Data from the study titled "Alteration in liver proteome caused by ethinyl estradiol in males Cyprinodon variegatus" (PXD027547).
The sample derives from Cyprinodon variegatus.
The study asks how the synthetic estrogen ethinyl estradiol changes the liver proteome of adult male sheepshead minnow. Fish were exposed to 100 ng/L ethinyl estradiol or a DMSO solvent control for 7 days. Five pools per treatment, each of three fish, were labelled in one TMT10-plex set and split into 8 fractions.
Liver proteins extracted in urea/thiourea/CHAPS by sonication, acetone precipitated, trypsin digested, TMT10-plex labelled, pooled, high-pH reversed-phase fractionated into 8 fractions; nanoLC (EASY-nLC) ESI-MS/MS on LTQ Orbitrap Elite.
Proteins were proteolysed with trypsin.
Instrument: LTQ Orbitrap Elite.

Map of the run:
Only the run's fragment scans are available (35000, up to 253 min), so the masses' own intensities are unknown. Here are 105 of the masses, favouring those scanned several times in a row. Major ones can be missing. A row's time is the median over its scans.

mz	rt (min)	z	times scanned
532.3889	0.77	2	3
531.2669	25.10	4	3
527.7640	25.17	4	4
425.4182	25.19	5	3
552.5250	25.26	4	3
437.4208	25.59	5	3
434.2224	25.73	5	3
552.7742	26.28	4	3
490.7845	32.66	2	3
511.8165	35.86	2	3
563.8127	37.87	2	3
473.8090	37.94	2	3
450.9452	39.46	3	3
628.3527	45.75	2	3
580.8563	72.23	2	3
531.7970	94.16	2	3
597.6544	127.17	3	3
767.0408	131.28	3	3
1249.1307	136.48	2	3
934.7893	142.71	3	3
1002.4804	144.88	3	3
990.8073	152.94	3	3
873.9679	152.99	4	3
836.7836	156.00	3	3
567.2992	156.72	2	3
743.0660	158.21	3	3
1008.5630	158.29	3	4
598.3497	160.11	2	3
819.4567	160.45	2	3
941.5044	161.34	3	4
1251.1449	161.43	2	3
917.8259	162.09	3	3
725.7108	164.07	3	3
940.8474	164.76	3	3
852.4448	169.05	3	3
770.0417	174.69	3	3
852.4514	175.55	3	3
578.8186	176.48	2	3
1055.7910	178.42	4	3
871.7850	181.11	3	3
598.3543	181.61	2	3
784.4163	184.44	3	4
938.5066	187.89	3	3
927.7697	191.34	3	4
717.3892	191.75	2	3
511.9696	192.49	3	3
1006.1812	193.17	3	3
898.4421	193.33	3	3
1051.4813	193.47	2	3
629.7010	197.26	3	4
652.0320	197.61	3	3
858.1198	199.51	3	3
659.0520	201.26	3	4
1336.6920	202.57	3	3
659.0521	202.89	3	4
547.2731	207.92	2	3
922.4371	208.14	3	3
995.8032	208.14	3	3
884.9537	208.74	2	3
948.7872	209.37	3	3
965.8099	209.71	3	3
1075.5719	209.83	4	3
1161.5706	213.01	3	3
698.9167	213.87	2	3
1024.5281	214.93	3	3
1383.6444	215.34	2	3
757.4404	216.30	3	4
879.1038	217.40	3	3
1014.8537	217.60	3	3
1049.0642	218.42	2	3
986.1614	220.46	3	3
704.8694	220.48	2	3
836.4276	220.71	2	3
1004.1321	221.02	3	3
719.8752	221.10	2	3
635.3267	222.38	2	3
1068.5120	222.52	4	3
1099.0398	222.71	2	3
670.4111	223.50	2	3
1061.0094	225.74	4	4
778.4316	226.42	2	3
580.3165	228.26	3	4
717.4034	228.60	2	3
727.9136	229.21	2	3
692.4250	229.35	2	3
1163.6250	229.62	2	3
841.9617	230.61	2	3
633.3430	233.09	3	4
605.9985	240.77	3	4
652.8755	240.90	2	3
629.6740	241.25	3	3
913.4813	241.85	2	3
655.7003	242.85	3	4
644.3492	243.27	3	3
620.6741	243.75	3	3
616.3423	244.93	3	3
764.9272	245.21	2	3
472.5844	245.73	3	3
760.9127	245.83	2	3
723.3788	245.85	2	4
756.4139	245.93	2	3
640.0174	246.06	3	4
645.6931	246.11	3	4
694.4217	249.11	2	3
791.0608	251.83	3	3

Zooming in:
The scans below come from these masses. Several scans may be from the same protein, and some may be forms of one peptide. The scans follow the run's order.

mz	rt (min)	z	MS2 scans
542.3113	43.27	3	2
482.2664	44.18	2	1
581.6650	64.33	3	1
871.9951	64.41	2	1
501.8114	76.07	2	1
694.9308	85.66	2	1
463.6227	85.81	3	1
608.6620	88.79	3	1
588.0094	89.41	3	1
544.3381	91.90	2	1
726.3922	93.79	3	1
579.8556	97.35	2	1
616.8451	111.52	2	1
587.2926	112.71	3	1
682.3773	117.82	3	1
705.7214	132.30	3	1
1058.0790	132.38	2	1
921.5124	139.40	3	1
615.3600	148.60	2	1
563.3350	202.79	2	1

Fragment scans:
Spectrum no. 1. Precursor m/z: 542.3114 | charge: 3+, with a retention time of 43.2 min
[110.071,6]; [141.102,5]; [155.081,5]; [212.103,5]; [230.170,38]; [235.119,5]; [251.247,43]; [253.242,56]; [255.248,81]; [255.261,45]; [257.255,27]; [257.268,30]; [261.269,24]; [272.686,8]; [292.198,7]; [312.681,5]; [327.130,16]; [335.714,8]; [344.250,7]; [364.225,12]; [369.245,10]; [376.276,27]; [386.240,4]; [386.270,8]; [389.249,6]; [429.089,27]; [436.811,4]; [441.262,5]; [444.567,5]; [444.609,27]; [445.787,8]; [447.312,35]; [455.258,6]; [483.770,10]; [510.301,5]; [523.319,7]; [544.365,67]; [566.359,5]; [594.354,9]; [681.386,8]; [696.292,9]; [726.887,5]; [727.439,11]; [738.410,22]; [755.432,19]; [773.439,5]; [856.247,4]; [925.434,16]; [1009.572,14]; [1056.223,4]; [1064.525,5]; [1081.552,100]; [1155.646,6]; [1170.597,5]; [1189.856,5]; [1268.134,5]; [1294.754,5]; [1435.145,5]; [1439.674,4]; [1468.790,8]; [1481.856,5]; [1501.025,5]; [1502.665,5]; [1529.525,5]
Proposed peptide: (+229.16)-RPGASGPGGDPAK(+229.16)
Estimated probability: 0.99
Alternatives: -
Peaks accounted for:
- 212.103: int. GPG
- 230.170: intact tag
- 272.686: y3++
- 327.130: int. PGGD
- 376.276: y1
- 386.270: b1
- 447.312: y2
- 455.258: b8++
- 483.770: b9++
- 523.319: b3-NH3
- 544.365: y3
- 594.354: b4-NH3
- 681.386: b5-NH3
- 727.439: a6
- 738.410: b6-NH3
- 755.432: b6
- 773.439: y6
- 1064.525: b10-NH3
- 1081.552: b10

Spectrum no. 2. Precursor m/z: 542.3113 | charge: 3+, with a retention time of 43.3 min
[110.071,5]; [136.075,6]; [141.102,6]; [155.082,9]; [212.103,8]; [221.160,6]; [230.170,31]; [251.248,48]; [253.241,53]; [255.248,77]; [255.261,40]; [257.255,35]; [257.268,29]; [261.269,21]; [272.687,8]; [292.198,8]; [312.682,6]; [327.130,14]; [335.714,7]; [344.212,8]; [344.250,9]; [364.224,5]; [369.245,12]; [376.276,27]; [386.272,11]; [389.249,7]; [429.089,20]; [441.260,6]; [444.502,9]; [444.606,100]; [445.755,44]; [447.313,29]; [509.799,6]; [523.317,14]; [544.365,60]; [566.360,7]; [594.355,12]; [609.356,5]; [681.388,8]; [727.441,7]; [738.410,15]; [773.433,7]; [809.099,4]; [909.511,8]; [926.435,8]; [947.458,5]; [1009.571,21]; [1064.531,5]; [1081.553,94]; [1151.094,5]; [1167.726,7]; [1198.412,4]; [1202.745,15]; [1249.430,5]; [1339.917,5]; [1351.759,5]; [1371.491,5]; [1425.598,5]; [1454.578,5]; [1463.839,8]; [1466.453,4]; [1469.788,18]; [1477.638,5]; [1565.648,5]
The same precursor as scan 1 and at about the same time. The peaks in common include that scan's b1, b10, y1, y2, y3, y3++ and y6.
Proposed peptide: (+229.16)-RPGASGPGGDPAK(+229.16)
Estimated probability: 0.99
Alternatives: -
Peaks accounted for:
- 212.103: int. GPG
- 230.170: intact tag
- 272.687: y3++
- 327.130: int. PGGD
- 376.276: y1
- 386.272: b1
- 447.313: y2
- 523.317: b3-NH3
- 544.365: y3
- 594.355: b4-NH3
- 681.388: b5-NH3
- 738.410: b6-NH3
- 773.433: y6
- 909.511: b8
- 1064.531: b10-NH3
- 1081.553: b10

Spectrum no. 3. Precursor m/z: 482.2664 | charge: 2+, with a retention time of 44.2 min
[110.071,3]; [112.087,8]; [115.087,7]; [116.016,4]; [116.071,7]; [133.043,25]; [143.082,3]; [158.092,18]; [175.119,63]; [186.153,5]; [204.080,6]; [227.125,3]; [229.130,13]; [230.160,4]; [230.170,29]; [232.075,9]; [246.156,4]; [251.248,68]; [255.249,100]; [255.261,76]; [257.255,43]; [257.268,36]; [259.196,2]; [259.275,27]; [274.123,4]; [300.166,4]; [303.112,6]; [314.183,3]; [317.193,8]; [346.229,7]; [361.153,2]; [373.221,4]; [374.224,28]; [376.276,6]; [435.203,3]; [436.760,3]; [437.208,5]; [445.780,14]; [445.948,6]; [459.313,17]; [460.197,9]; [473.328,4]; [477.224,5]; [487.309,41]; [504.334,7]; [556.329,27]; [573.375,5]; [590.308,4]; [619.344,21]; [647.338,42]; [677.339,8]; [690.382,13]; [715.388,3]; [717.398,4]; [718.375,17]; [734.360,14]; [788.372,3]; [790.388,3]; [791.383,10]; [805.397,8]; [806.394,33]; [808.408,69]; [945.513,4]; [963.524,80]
Proposed peptide: (+229.16)-GSLC(+57.02)AAR
Estimated probability: 0.99
Alternatives: -
Peaks accounted for:
- 112.087: imm R-NH3
- 133.043: imm C(cam)
- 158.092: y1-NH3
- 175.119: y1
- 229.130: y2-NH3
- 230.170: intact tag
- 246.156: y2
- 259.196: a1
- 300.166: y3-NH3
- 303.112: int. C(+57.02)AA
- 317.193: y3
- 346.229: a2
- 361.153: int. SLC(+57.02)
- 374.224: b2
- 459.313: a3
- 460.197: y4-NH3
- 477.224: y4
- 487.309: b3
- 590.308: y5
- 619.344: a4
- 647.338: b4
- 677.339: y6
- 690.382: a5
- 718.375: b5
- 963.524: p

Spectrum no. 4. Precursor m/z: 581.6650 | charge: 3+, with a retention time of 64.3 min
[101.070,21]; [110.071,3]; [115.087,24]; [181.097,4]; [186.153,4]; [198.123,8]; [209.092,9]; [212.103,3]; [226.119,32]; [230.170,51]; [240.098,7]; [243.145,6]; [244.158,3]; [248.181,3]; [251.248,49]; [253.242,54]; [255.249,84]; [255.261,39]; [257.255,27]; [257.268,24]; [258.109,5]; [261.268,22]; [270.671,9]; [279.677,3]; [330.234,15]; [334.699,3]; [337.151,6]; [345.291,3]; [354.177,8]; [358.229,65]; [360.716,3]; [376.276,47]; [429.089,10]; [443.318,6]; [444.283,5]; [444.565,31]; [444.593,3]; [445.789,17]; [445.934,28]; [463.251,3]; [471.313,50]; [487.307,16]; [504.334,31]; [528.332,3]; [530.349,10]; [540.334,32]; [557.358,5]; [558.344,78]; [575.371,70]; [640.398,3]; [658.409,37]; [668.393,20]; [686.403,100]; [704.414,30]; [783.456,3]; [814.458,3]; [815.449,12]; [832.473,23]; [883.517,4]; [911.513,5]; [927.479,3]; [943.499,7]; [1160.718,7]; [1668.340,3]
Proposed peptide: (+229.16)-QLSQPQQEAQK(+229.16)
Estimated probability: 0.99
Alternatives: -
Peaks accounted for:
- 101.070: imm Q
- 198.123: int. QP-CO
- 226.119: int. QP
- 230.170: intact tag
- 240.098: int. QE-H2O
- 244.158: y2-NH3++
- 258.109: int. QE
- 279.677: y3-NH3++
- 330.234: a1
- 354.177: int. QPQ
- 358.229: b1
- 376.276: y1
- 443.318: a2
- 471.313: b2
- 487.307: y2-NH3
- 504.334: y2
- 530.349: a3
- 540.334: b3-H2O
- 557.358: y3-H2O
- 558.344: b3
- 575.371: y3
- 658.409: a4
- 668.393: b4-H2O
- 686.403: b4
- 704.414: y4
- 783.456: b5
- 814.458: y5-H2O
- 815.449: y5-NH3
- 832.473: y5
- 883.517: a6
- 911.513: b6
- 943.499: y6-NH3

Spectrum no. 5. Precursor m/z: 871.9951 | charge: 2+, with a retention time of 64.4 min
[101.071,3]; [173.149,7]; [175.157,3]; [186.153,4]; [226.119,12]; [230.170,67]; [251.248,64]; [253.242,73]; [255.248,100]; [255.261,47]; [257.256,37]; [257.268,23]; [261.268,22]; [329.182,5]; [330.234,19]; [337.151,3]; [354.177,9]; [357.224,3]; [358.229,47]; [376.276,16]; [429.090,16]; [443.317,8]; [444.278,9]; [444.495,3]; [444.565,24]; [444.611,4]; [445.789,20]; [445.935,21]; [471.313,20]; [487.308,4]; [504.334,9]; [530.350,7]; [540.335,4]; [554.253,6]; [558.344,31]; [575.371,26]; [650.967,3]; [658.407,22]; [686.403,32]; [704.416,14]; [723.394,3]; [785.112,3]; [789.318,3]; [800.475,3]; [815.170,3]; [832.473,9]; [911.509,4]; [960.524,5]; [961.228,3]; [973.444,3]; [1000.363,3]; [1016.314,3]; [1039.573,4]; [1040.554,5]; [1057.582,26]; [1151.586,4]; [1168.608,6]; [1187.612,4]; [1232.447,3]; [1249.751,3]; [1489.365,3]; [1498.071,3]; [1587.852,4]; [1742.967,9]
Same neutral mass as scan 4, in a different charge state and at about the same time. The peaks in common include scan 4's b3, b4, b6, y1, y2, y3, y4 and y5.
Proposed peptide: (+229.16)-QLSQPQQEAQK(+229.16)
Estimated probability: 0.99
Alternatives: -
Peaks accounted for:
- 101.071: imm Q
- 230.170: intact tag
- 329.182: int. LSQ
- 330.234: a1
- 354.177: int. QPQ
- 358.229: b1
- 376.276: y1
- 443.317: a2
- 471.313: b2
- 487.308: y2-NH3
- 504.334: y2
- 530.350: a3
- 540.335: b3-H2O
- 554.253: int. PQQEA
- 558.344: b3
- 575.371: y3
- 658.407: a4
- 686.403: b4
- 704.416: y4
- 832.473: y5
- 911.509: b6
- 960.524: y6
- 1039.573: b7
- 1040.554: y7-NH3
- 1057.582: y7
- 1151.586: b8-NH3
- 1168.608: b8

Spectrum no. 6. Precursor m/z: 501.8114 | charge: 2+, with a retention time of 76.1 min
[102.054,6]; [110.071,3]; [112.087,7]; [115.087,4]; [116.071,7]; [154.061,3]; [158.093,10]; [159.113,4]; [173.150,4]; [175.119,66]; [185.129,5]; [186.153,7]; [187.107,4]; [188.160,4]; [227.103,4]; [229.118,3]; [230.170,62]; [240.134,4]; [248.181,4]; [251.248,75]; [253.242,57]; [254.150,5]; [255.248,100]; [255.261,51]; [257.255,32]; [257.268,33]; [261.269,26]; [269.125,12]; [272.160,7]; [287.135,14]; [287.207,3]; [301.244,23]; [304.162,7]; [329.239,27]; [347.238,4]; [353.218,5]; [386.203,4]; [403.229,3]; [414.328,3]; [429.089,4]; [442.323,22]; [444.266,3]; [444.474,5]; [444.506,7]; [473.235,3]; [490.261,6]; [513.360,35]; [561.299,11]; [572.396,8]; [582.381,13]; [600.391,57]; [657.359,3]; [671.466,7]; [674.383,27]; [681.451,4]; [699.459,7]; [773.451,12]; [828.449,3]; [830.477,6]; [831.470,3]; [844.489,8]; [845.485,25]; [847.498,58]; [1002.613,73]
Proposed peptide: (+229.16)-VLASVER
Estimated probability: 0.95
Alternatives: -
Peaks accounted for:
- 102.054: imm E
- 112.087: imm R-NH3
- 158.093: y1-NH3
- 175.119: y1
- 230.170: intact tag
- 254.150: int. LAS-H2O
- 272.160: int. LAS
- 287.135: y2-NH3
- 301.244: a1
- 304.162: y2
- 329.239: b1
- 386.203: y3-NH3
- 403.229: y3
- 414.328: a2
- 442.323: b2
- 473.235: y4-NH3
- 490.261: y4
- 513.360: b3
- 561.299: y5
- 572.396: a4
- 582.381: b4-H2O
- 600.391: b4
- 657.359: y6-NH3
- 671.466: a5
- 674.383: y6
- 681.451: b5-H2O
- 699.459: b5
- 1002.613: p

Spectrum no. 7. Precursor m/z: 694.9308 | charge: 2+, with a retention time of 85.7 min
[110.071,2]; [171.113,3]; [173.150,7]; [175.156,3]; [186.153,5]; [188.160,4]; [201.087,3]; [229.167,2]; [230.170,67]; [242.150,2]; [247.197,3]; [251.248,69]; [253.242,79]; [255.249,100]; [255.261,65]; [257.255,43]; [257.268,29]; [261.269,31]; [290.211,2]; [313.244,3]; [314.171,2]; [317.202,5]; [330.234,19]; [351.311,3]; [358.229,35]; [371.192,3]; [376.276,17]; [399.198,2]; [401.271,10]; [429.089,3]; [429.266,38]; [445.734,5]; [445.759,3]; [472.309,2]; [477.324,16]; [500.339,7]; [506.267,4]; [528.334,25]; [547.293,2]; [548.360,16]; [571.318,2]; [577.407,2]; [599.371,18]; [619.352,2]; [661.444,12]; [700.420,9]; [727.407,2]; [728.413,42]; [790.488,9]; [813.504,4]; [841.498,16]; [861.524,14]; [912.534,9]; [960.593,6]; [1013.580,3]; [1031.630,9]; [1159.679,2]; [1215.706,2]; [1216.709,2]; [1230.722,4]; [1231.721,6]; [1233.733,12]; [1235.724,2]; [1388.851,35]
Proposed peptide: (+229.16)-QAVAEIATK(+229.16)
Estimated probability: 0.99
Alternatives: -
Peaks accounted for:
- 230.170: intact tag
- 242.150: int. AVA
- 314.171: int. AEI
- 330.234: a1
- 358.229: b1
- 371.192: int. AVAE
- 376.276: y1
- 401.271: a2
- 429.266: b2
- 477.324: y2
- 500.339: a3
- 528.334: b3
- 548.360: y3
- 599.371: b4
- 661.444: y4
- 700.420: a5
- 728.413: b5
- 790.488: y5
- 813.504: a6
- 841.498: b6
- 861.524: y6
- 912.534: b7
- 960.593: y7
- 1013.580: b8
- 1031.630: y8
- 1388.851: p

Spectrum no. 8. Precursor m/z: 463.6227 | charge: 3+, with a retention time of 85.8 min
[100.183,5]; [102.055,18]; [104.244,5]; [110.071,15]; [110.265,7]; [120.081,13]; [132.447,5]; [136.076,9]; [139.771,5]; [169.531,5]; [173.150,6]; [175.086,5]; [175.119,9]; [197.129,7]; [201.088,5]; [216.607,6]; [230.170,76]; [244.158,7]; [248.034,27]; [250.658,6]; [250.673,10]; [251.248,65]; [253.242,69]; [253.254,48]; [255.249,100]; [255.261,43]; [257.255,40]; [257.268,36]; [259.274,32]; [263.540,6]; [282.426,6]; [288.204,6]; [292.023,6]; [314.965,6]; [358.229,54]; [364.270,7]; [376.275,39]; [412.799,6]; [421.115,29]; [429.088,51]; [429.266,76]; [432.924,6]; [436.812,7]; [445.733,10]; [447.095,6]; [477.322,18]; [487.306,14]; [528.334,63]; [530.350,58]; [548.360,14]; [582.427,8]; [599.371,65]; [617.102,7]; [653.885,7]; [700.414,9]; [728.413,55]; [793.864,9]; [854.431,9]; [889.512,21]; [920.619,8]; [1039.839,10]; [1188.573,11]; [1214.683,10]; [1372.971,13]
Same neutral mass as scan 7, in a different charge state and at about the same time. Shared peaks include scan 7's b1, b2, b3, b4, b5, y1, y2 and y3.
Proposed peptide: (+229.16)-QAVAEIATK(+229.16)
Estimated probability: 0.99
Alternatives: -
Peaks accounted for:
- 102.055: imm E
- 230.170: intact tag
- 358.229: b1
- 376.275: y1
- 429.266: b2
- 477.322: y2
- 528.334: b3
- 530.350: y3-H2O
- 548.360: y3
- 599.371: b4
- 700.414: a5
- 728.413: b5

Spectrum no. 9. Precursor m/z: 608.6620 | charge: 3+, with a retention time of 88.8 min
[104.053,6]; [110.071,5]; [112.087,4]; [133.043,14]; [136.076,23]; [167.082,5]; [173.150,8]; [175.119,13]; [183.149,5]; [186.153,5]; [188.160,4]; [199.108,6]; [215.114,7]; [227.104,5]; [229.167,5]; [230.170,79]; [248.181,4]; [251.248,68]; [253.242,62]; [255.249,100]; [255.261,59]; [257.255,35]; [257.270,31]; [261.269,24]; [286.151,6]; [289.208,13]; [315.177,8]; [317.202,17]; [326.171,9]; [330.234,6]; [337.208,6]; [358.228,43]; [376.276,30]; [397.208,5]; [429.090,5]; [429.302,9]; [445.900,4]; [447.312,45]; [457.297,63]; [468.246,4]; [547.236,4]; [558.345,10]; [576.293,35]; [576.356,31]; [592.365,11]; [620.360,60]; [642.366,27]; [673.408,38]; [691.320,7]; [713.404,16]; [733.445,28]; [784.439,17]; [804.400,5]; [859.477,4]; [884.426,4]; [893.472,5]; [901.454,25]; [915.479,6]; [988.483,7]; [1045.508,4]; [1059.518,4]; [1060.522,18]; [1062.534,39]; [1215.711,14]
Proposed peptide: (+229.16)-QVYLC(+57.02)GNSPEAK(+229.16)
Estimated probability: 0.99
Alternatives: -
Peaks accounted for:
- 133.043: imm C(cam)
- 136.076: imm Y
- 230.170: intact tag
- 330.234: a1
- 337.208: y4++
- 358.228: b1
- 376.276: y1
- 429.302: a2
- 447.312: y2
- 457.297: b2
- 558.345: y3-H2O
- 576.356: y3
- 592.365: a3
- 620.360: b3
- 673.408: y4
- 733.445: b4
- 893.472: b5

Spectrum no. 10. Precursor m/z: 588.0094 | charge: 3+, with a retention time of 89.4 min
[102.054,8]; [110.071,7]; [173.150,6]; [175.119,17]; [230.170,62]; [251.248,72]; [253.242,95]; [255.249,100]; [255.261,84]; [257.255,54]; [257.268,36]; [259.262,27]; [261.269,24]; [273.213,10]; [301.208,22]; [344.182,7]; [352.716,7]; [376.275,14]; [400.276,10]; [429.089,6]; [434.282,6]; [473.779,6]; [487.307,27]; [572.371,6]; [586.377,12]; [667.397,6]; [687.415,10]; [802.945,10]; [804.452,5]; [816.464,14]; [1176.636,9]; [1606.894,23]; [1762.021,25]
Proposed peptide: (+229.16)-AVSVTELEDGK(+229.16)R
Estimated probability: 0.99
Alternatives: -
Peaks accounted for:
- 102.054: imm E
- 175.119: y1
- 230.170: intact tag
- 273.213: a1
- 301.208: b1
- 352.716: y4++
- 400.276: b2
- 473.779: y6++
- 487.307: b3
- 572.371: y3-NH3
- 586.377: b4
- 816.464: b6
- 1176.636: y8

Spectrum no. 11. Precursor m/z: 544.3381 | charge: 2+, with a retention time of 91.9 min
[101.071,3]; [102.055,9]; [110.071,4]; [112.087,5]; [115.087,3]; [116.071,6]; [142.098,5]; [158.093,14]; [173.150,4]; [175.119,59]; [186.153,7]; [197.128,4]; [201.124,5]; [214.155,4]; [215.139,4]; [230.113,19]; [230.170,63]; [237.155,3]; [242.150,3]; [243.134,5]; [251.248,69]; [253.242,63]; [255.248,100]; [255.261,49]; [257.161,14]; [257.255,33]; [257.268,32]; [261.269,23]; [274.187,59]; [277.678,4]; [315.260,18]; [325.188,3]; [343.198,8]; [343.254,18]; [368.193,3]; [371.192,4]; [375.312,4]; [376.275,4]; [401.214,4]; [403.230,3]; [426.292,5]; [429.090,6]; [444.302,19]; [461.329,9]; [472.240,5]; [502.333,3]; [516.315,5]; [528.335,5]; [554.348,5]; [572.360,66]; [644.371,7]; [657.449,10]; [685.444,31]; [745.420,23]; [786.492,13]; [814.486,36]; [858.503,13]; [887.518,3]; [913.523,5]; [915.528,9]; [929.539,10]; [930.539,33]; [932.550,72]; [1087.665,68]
Proposed peptide: (+229.16)-LTQLEVR
Estimated probability: 0.99
Alternatives: -
Peaks accounted for:
- 101.071: imm Q
- 102.055: imm E
- 112.087: imm R-NH3
- 158.093: y1-NH3
- 175.119: y1
- 230.170: intact tag
- 257.161: y2-NH3
- 274.187: y2
- 315.260: a1
- 325.188: int. TQL-H2O
- 343.198: int. TQL
- 343.254: b1
- 371.192: int. QLE
- 403.230: y3
- 426.292: b2-H2O
- 444.302: b2
- 472.240: int. TQLE
- 516.315: y4
- 554.348: b3-H2O
- 572.360: b3
- 644.371: y5
- 657.449: a4
- 685.444: b4
- 745.420: y6
- 786.492: a5
- 814.486: b5
- 1087.665: p

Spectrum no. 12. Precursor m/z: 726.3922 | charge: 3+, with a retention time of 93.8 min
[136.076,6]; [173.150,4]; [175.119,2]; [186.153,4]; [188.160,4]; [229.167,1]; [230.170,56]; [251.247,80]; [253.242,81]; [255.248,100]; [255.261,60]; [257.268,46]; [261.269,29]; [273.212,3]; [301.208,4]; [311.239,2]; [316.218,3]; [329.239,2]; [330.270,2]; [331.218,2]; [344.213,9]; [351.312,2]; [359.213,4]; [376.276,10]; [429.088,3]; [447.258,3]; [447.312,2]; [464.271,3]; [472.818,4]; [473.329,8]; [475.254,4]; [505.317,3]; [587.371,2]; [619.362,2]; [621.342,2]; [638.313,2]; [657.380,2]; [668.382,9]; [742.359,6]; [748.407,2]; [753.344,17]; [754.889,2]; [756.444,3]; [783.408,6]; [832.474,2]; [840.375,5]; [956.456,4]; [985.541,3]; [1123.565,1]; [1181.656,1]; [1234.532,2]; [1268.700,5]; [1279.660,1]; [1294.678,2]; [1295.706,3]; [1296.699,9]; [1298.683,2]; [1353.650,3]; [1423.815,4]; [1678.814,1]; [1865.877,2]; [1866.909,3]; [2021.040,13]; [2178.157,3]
Proposed peptide: (+229.16)-NMYDSPVK(+229.16)DYEK(+229.16) with an M+1 precursor
Estimated probability: 0.90
Alternatives: -
Peaks accounted for:
- 136.076: imm Y
- 230.170: intact tag
- 316.218: a1
- 344.213: b1
- 376.276: y1
- 447.258: a2
- 475.254: b2
- 505.317: y2
- 638.313: b3
- 668.382: y3
- 753.344: b4
- 754.889: b9++
- 783.408: y4
- 840.375: b5
- 1423.815: y8

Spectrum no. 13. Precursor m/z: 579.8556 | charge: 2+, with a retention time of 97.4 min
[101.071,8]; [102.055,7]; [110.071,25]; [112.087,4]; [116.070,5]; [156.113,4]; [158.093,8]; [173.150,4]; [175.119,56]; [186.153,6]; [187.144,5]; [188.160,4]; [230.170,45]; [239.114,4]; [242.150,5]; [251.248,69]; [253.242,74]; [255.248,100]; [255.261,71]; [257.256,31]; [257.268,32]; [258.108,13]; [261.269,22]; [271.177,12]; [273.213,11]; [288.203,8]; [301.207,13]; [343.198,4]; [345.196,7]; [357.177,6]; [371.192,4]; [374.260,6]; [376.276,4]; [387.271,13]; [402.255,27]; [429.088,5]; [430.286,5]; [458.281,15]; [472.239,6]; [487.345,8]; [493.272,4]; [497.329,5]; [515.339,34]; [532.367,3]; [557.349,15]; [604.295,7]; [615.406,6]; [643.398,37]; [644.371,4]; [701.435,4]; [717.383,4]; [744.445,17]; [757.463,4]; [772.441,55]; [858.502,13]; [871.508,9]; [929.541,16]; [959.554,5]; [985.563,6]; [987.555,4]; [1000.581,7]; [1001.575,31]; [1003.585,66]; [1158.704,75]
Proposed peptide: (+229.16)-ATIQEVLR
Estimated probability: 0.99
Alternatives: -
Peaks accounted for:
- 101.071: imm Q
- 102.055: imm E
- 112.087: imm R-NH3
- 158.093: y1-NH3
- 175.119: y1
- 230.170: intact tag
- 271.177: y2-NH3
- 273.213: a1
- 288.203: y2
- 301.207: b1
- 343.198: int. TIQ
- 357.177: int. QEV
- 371.192: int. IQE
- 374.260: a2
- 387.271: y3
- 402.255: b2
- 472.239: int. TIQE
- 487.345: a3
- 497.329: b3-H2O
- 515.339: b3
- 615.406: a4
- 643.398: b4
- 644.371: y5
- 744.445: a5
- 757.463: y6
- 772.441: b5
- 858.502: y7
- 871.508: b6
- 1158.704: p

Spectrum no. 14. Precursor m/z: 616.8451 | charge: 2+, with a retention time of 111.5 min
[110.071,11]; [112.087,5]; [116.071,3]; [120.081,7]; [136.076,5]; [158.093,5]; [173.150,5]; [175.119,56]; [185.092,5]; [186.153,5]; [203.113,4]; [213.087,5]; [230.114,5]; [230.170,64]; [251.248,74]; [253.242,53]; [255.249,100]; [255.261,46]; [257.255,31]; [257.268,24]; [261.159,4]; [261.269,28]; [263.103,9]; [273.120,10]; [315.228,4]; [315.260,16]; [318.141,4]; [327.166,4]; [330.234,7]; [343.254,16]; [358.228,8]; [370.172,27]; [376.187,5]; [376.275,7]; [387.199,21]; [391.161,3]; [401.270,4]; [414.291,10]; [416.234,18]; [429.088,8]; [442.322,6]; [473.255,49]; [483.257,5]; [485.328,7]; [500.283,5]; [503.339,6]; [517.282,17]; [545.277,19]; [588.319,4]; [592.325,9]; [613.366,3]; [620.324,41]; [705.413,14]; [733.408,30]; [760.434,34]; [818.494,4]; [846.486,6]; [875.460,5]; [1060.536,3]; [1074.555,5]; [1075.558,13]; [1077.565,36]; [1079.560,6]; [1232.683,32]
Proposed peptide: (+229.16)-QDFLLPDR
Estimated probability: 0.99
Alternatives: -
Peaks accounted for:
- 112.087: imm R-NH3
- 120.081: imm F
- 158.093: y1-NH3
- 175.119: y1
- 230.170: intact tag
- 273.120: y2-NH3
- 330.234: a1
- 358.228: b1
- 370.172: y3-NH3
- 376.187: int. DFL
- 387.199: y3
- 473.255: b2
- 483.257: y4-NH3
- 500.283: y4
- 592.325: a3
- 613.366: y5
- 620.324: b3
- 705.413: a4
- 733.408: b4
- 760.434: y6
- 818.494: a5
- 846.486: b5
- 875.460: y7
- 1232.683: p

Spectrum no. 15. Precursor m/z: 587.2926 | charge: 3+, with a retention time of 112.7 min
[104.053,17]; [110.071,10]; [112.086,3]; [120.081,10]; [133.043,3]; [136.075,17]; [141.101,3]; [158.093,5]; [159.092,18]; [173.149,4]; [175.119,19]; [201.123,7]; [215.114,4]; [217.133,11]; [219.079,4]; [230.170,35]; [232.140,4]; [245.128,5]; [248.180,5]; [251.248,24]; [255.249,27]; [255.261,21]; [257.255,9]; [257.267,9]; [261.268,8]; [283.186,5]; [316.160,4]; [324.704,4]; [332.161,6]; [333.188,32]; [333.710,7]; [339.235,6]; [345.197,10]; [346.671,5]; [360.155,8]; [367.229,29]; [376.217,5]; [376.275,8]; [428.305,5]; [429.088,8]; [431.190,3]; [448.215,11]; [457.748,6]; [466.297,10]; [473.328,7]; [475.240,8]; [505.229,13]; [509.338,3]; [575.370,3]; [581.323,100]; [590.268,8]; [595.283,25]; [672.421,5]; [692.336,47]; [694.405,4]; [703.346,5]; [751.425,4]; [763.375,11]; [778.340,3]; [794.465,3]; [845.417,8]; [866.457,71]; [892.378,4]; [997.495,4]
Proposed peptide: (+229.16)-HVDIGDMAPFDTGR
Estimated probability: 0.99
Alternatives: -
Peaks accounted for:
- 104.053: imm M
- 110.071: imm H
- 112.086: imm R-NH3
- 120.081: imm F
- 158.093: y1-NH3
- 175.119: y1
- 215.114: y2-NH3
- 217.133: int. PF-CO
- 230.170: intact tag
- 232.140: y2
- 245.128: int. PF
- 316.160: y3-NH3
- 333.188: y3
- 339.235: a1
- 346.671: y6++
- 360.155: int. PFD
- 367.229: b1
- 376.217: b5++
- 431.190: y4-NH3
- 448.215: y4
- 466.297: b2
- 505.229: y9++
- 581.323: b3
- 595.283: y5
- 692.336: y6
- 694.405: b4
- 751.425: b5
- 763.375: y7
- 866.457: b6
- 997.495: b7

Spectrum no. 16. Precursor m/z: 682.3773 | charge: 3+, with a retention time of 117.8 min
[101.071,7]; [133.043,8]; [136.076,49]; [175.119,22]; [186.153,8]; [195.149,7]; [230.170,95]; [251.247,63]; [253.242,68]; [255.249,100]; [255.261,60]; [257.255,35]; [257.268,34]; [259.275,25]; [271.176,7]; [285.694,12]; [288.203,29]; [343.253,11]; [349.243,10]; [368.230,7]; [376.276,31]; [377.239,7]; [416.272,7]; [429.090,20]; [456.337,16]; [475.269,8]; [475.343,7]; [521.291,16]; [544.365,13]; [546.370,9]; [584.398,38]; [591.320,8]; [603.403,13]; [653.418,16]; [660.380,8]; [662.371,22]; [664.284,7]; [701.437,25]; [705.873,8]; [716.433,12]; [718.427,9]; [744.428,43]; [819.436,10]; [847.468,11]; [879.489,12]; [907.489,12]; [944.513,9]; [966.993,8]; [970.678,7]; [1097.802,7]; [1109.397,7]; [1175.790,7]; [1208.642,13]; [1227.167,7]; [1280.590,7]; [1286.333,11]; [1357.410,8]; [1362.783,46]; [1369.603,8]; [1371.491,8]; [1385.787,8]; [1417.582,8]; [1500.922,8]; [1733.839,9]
Proposed peptide: (+229.16)-LLQC(+57.02)YPPPEDGAVK(+229.16)
Estimated probability: 0.99
Alternatives: -
Peaks accounted for:
- 101.071: imm Q
- 133.043: imm C(cam)
- 136.076: imm Y
- 230.170: intact tag
- 343.253: b1
- 376.276: y1
- 456.337: b2
- 475.343: y2
- 521.291: y8++
- 584.398: b3
- 603.403: y4
- 716.433: a4
- 718.427: y5
- 744.428: b4
- 847.468: y6
- 879.489: a5
- 907.489: b5
- 944.513: y7

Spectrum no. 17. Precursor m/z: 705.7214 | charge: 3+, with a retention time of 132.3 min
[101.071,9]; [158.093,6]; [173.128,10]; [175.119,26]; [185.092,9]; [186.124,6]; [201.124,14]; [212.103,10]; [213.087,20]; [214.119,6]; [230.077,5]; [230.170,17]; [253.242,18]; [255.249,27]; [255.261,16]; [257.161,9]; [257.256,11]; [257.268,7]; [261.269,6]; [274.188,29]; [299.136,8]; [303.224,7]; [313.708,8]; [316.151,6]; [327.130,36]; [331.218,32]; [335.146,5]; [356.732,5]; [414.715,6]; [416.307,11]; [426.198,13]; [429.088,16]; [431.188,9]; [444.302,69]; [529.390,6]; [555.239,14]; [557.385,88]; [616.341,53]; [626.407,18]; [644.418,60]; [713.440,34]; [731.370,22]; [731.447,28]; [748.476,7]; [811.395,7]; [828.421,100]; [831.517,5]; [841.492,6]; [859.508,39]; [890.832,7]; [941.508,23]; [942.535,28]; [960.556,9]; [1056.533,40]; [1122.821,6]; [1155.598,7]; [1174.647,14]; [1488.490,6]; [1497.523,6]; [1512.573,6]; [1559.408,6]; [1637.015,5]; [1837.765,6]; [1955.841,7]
Proposed peptide: (+229.16)-TILSSQTVDLPDNVEVR
Estimated probability: 0.99
Alternatives: -
Peaks accounted for:
- 101.071: imm Q
- 158.093: y1-NH3
- 173.128: int. LS-CO
- 175.119: y1
- 185.092: int. PD-CO
- 186.124: int. NV-CO
- 201.124: int. LS
- 213.087: int. PD
- 214.119: int. NV
- 230.077: int. DN
- 230.170: intact tag
- 257.161: y2-NH3
- 274.188: y2
- 303.224: a1
- 316.151: int. TVD
- 327.130: int. PDN
- 331.218: b1
- 414.715: y7++
- 416.307: a2
- 426.198: int. PDNV
- 444.302: b2
- 529.390: a3
- 555.239: int. PDNVE
- 557.385: b3
- 616.341: y5
- 626.407: b4-H2O
- 644.418: b4
- 713.440: b5-H2O
- 731.370: y6
- 731.447: b5
- 811.395: y7-NH3
- 828.421: y7
- 831.517: a6
- 841.492: b6-H2O
- 859.508: b6
- 941.508: y8
- 960.556: b7
- 1056.533: y9
- 1155.598: y10
- 1174.647: b9

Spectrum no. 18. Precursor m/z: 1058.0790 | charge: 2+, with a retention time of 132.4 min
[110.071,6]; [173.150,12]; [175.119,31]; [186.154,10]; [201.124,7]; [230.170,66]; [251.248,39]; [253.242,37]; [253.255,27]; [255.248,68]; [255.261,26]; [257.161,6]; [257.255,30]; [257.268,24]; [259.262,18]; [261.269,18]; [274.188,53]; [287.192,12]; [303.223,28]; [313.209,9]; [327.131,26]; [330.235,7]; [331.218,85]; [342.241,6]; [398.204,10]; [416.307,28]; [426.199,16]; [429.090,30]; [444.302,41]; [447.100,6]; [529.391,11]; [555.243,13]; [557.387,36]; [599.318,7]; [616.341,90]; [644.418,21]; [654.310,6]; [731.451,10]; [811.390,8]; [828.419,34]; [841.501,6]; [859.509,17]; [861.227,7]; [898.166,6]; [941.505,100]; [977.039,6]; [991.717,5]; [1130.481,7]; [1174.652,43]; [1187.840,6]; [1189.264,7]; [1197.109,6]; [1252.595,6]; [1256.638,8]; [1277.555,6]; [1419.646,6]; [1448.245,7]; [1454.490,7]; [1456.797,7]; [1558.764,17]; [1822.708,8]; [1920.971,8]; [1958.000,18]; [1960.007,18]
The same neutral mass as scan 17, in a different charge state and at about the same time. Recurring here: that scan's b5, b6, b9, y1, y2, y5, y7 and y8.
Proposed peptide: (+229.16)-TILSSQTVDLPDNVEVR
Estimated probability: 0.99
Alternatives: -
Peaks accounted for:
- 175.119: y1
- 201.124: int. LS
- 230.170: intact tag
- 257.161: y2-NH3
- 274.188: y2
- 303.223: a1
- 327.131: int. PDN
- 331.218: b1
- 416.307: a2
- 426.199: int. PDNV
- 444.302: b2
- 529.391: a3
- 555.243: int. PDNVE
- 557.387: b3
- 599.318: y5-NH3
- 616.341: y5
- 644.418: b4
- 654.310: int. PDNVEV
- 731.451: b5
- 811.390: y7-NH3
- 828.419: y7
- 841.501: b6-H2O
- 859.509: b6
- 941.505: y8
- 1174.652: b9
- 1256.638: y11
- 1558.764: y14

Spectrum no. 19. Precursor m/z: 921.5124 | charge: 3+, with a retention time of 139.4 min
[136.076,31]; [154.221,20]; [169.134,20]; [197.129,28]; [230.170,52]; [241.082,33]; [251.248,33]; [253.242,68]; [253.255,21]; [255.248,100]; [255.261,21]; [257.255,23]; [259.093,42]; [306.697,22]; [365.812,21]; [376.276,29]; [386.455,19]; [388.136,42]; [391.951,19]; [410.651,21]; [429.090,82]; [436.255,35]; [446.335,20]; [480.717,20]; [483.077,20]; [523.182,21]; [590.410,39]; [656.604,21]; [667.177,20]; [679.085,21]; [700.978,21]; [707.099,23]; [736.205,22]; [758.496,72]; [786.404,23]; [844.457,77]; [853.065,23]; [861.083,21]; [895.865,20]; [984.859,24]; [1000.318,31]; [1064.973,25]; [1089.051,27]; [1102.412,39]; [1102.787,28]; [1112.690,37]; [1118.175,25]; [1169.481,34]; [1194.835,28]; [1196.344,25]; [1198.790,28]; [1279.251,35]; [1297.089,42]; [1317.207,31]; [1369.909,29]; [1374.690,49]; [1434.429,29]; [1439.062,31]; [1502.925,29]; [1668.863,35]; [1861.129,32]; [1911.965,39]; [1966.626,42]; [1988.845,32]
Proposed peptide: (+42.01)-SEEVK(+229.16)QESVSLYPVSAPATLK(+229.16)
Estimated probability: 0.90
Alternatives: -
Peaks accounted for:
- 136.076: imm Y
- 230.170: intact tag
- 241.082: b2-H2O
- 259.093: b2
- 376.276: y1
- 388.136: b3
- 590.410: y3
- 758.496: y5
- 844.457: b5
- 1112.690: y9
- 1374.690: b10

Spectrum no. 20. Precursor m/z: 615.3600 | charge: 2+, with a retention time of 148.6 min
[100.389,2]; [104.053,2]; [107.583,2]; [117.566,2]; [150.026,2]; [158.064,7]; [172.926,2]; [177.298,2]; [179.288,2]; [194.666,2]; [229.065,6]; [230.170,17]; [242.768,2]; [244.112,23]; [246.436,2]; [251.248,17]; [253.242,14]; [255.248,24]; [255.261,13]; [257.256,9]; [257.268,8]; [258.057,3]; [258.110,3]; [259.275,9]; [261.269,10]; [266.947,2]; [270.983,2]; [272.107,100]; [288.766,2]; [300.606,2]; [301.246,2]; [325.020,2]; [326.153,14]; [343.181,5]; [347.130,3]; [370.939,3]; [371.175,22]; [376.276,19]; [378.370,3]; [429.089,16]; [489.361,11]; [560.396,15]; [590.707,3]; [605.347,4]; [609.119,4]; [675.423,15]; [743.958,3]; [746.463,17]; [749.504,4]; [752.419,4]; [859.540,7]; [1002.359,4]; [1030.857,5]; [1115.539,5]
Proposed peptide: no reliable match

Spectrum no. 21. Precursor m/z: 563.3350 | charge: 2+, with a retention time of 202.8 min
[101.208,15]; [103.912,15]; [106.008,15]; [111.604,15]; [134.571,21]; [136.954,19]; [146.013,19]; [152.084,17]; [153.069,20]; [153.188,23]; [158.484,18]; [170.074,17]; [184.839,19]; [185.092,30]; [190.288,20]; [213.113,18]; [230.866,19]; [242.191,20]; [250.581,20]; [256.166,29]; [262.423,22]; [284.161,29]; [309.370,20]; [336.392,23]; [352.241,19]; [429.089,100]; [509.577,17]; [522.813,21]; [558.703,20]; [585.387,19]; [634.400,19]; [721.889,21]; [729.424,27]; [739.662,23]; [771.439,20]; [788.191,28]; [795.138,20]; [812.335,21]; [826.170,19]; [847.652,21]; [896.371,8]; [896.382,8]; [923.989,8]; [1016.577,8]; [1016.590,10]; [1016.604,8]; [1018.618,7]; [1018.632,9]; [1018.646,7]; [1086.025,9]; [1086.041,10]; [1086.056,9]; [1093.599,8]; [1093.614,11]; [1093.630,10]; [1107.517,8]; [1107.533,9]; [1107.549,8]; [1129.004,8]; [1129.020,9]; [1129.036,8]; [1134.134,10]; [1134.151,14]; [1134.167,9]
Proposed peptide: (+42.01)-AAVLLQALER
Estimated probability: 0.25
Alternatives: -
Peaks accounted for:
- 185.092: b2
- 256.166: a3
- 284.161: b3
- 729.424: y6

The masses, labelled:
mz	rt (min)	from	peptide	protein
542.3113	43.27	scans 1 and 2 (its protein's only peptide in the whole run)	(+229.16)-RPGASGPGGDPAK(+229.16)	Large ribosomal subunit protein uL3m (A0A3Q2CVI9) (rests on one peptide)
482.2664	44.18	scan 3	(+229.16)-GSLC(+57.02)AAR	STEAP family member 4 (A0A3Q2FQP2)
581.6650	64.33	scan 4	(+229.16)-QLSQPQQEAQK(+229.16)	AP-2 complex subunit alpha (A0A3Q2DQA5)
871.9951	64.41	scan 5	(+229.16)-QLSQPQQEAQK(+229.16)	AP-2 complex subunit alpha (A0A3Q2DQA5)
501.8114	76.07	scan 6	(+229.16)-VLASVER	malate synthase (A0A3Q2C8C9)
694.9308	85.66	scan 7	(+229.16)-QAVAEIATK(+229.16)	STEAP family member 4 (A0A3Q2FQP2)
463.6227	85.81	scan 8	(+229.16)-QAVAEIATK(+229.16)	STEAP family member 4 (A0A3Q2FQP2)
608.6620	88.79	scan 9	(+229.16)-QVYLC(+57.02)GNSPEAK(+229.16)	STEAP family member 4 (A0A3Q2FQP2)
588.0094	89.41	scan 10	(+229.16)-AVSVTELEDGK(+229.16)R	AP-2 complex subunit alpha (A0A3Q2DQA5)
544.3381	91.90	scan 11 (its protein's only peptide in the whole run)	(+229.16)-LTQLEVR	NADH dehydrogenase [ubiquinone] 1 beta subcomplex subunit 5, mitochondrial (A0A3Q2CLE3) (rests on one peptide)
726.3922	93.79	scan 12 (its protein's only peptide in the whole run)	(+229.16)-NMYDSPVK(+229.16)DYEK(+229.16) with an M+1 precursor	NADH dehydrogenase [ubiquinone] 1 beta subcomplex subunit 5, mitochondrial (A0A3Q2CLE3) (rests on one peptide)
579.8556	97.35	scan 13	(+229.16)-ATIQEVLR	AP-2 complex subunit alpha (A0A3Q2DQA5)
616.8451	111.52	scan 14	(+229.16)-QDFLLPDR	malate synthase (A0A3Q2C8C9)
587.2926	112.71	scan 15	(+229.16)-HVDIGDMAPFDTGR	malate synthase (A0A3Q2C8C9)
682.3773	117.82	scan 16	(+229.16)-LLQC(+57.02)YPPPEDGAVK(+229.16)	AP-2 complex subunit alpha (A0A3Q2DQA5)
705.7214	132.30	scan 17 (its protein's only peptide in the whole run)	(+229.16)-TILSSQTVDLPDNVEVR	Large ribosomal subunit protein uL6 (A0A3Q2CKD1) (rests on one peptide)
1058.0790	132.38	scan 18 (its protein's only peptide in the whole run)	(+229.16)-TILSSQTVDLPDNVEVR	Large ribosomal subunit protein uL6 (A0A3Q2CKD1) (rests on one peptide)
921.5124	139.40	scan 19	(+42.01)-SEEVK(+229.16)QESVSLYPVSAPATLK(+229.16)	STEAP family member 4 (A0A3Q2FQP2)
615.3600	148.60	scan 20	unknown	-
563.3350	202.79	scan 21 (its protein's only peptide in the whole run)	(+42.01)-AAVLLQALER (only a guess)	Nucleoprotein TPR (A0A3Q2D7V1), if the peptide is right (rests on one peptide)

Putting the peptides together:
- Scans 3, 7, 8, 9 and 19: 4 peptides of STEAP family member 4 (A0A3Q2FQP2). These scans cover residues 2-22, 156-176 and 185-191 of its 472 residues.
- Scans 4, 5, 10, 13 and 16: 4 peptides of AP-2 complex subunit alpha (A0A3Q2DQA5). These scans cover residues 264-277, 557-564, 624-635 and 866-876 of its 948 residues.
- Scans 6, 14 and 15: 3 peptides of malate synthase (A0A3Q2C8C9). These scans cover residues 86-99, 264-271 and 321-327 of its 528 residues.
- Scans 11 and 12: 2 peptides of NADH dehydrogenase [ubiquinone] 1 beta subcomplex subunit 5, mitochondrial (A0A3Q2CLE3). These scans cover residues 120-131 and 147-153 of its 185 residues.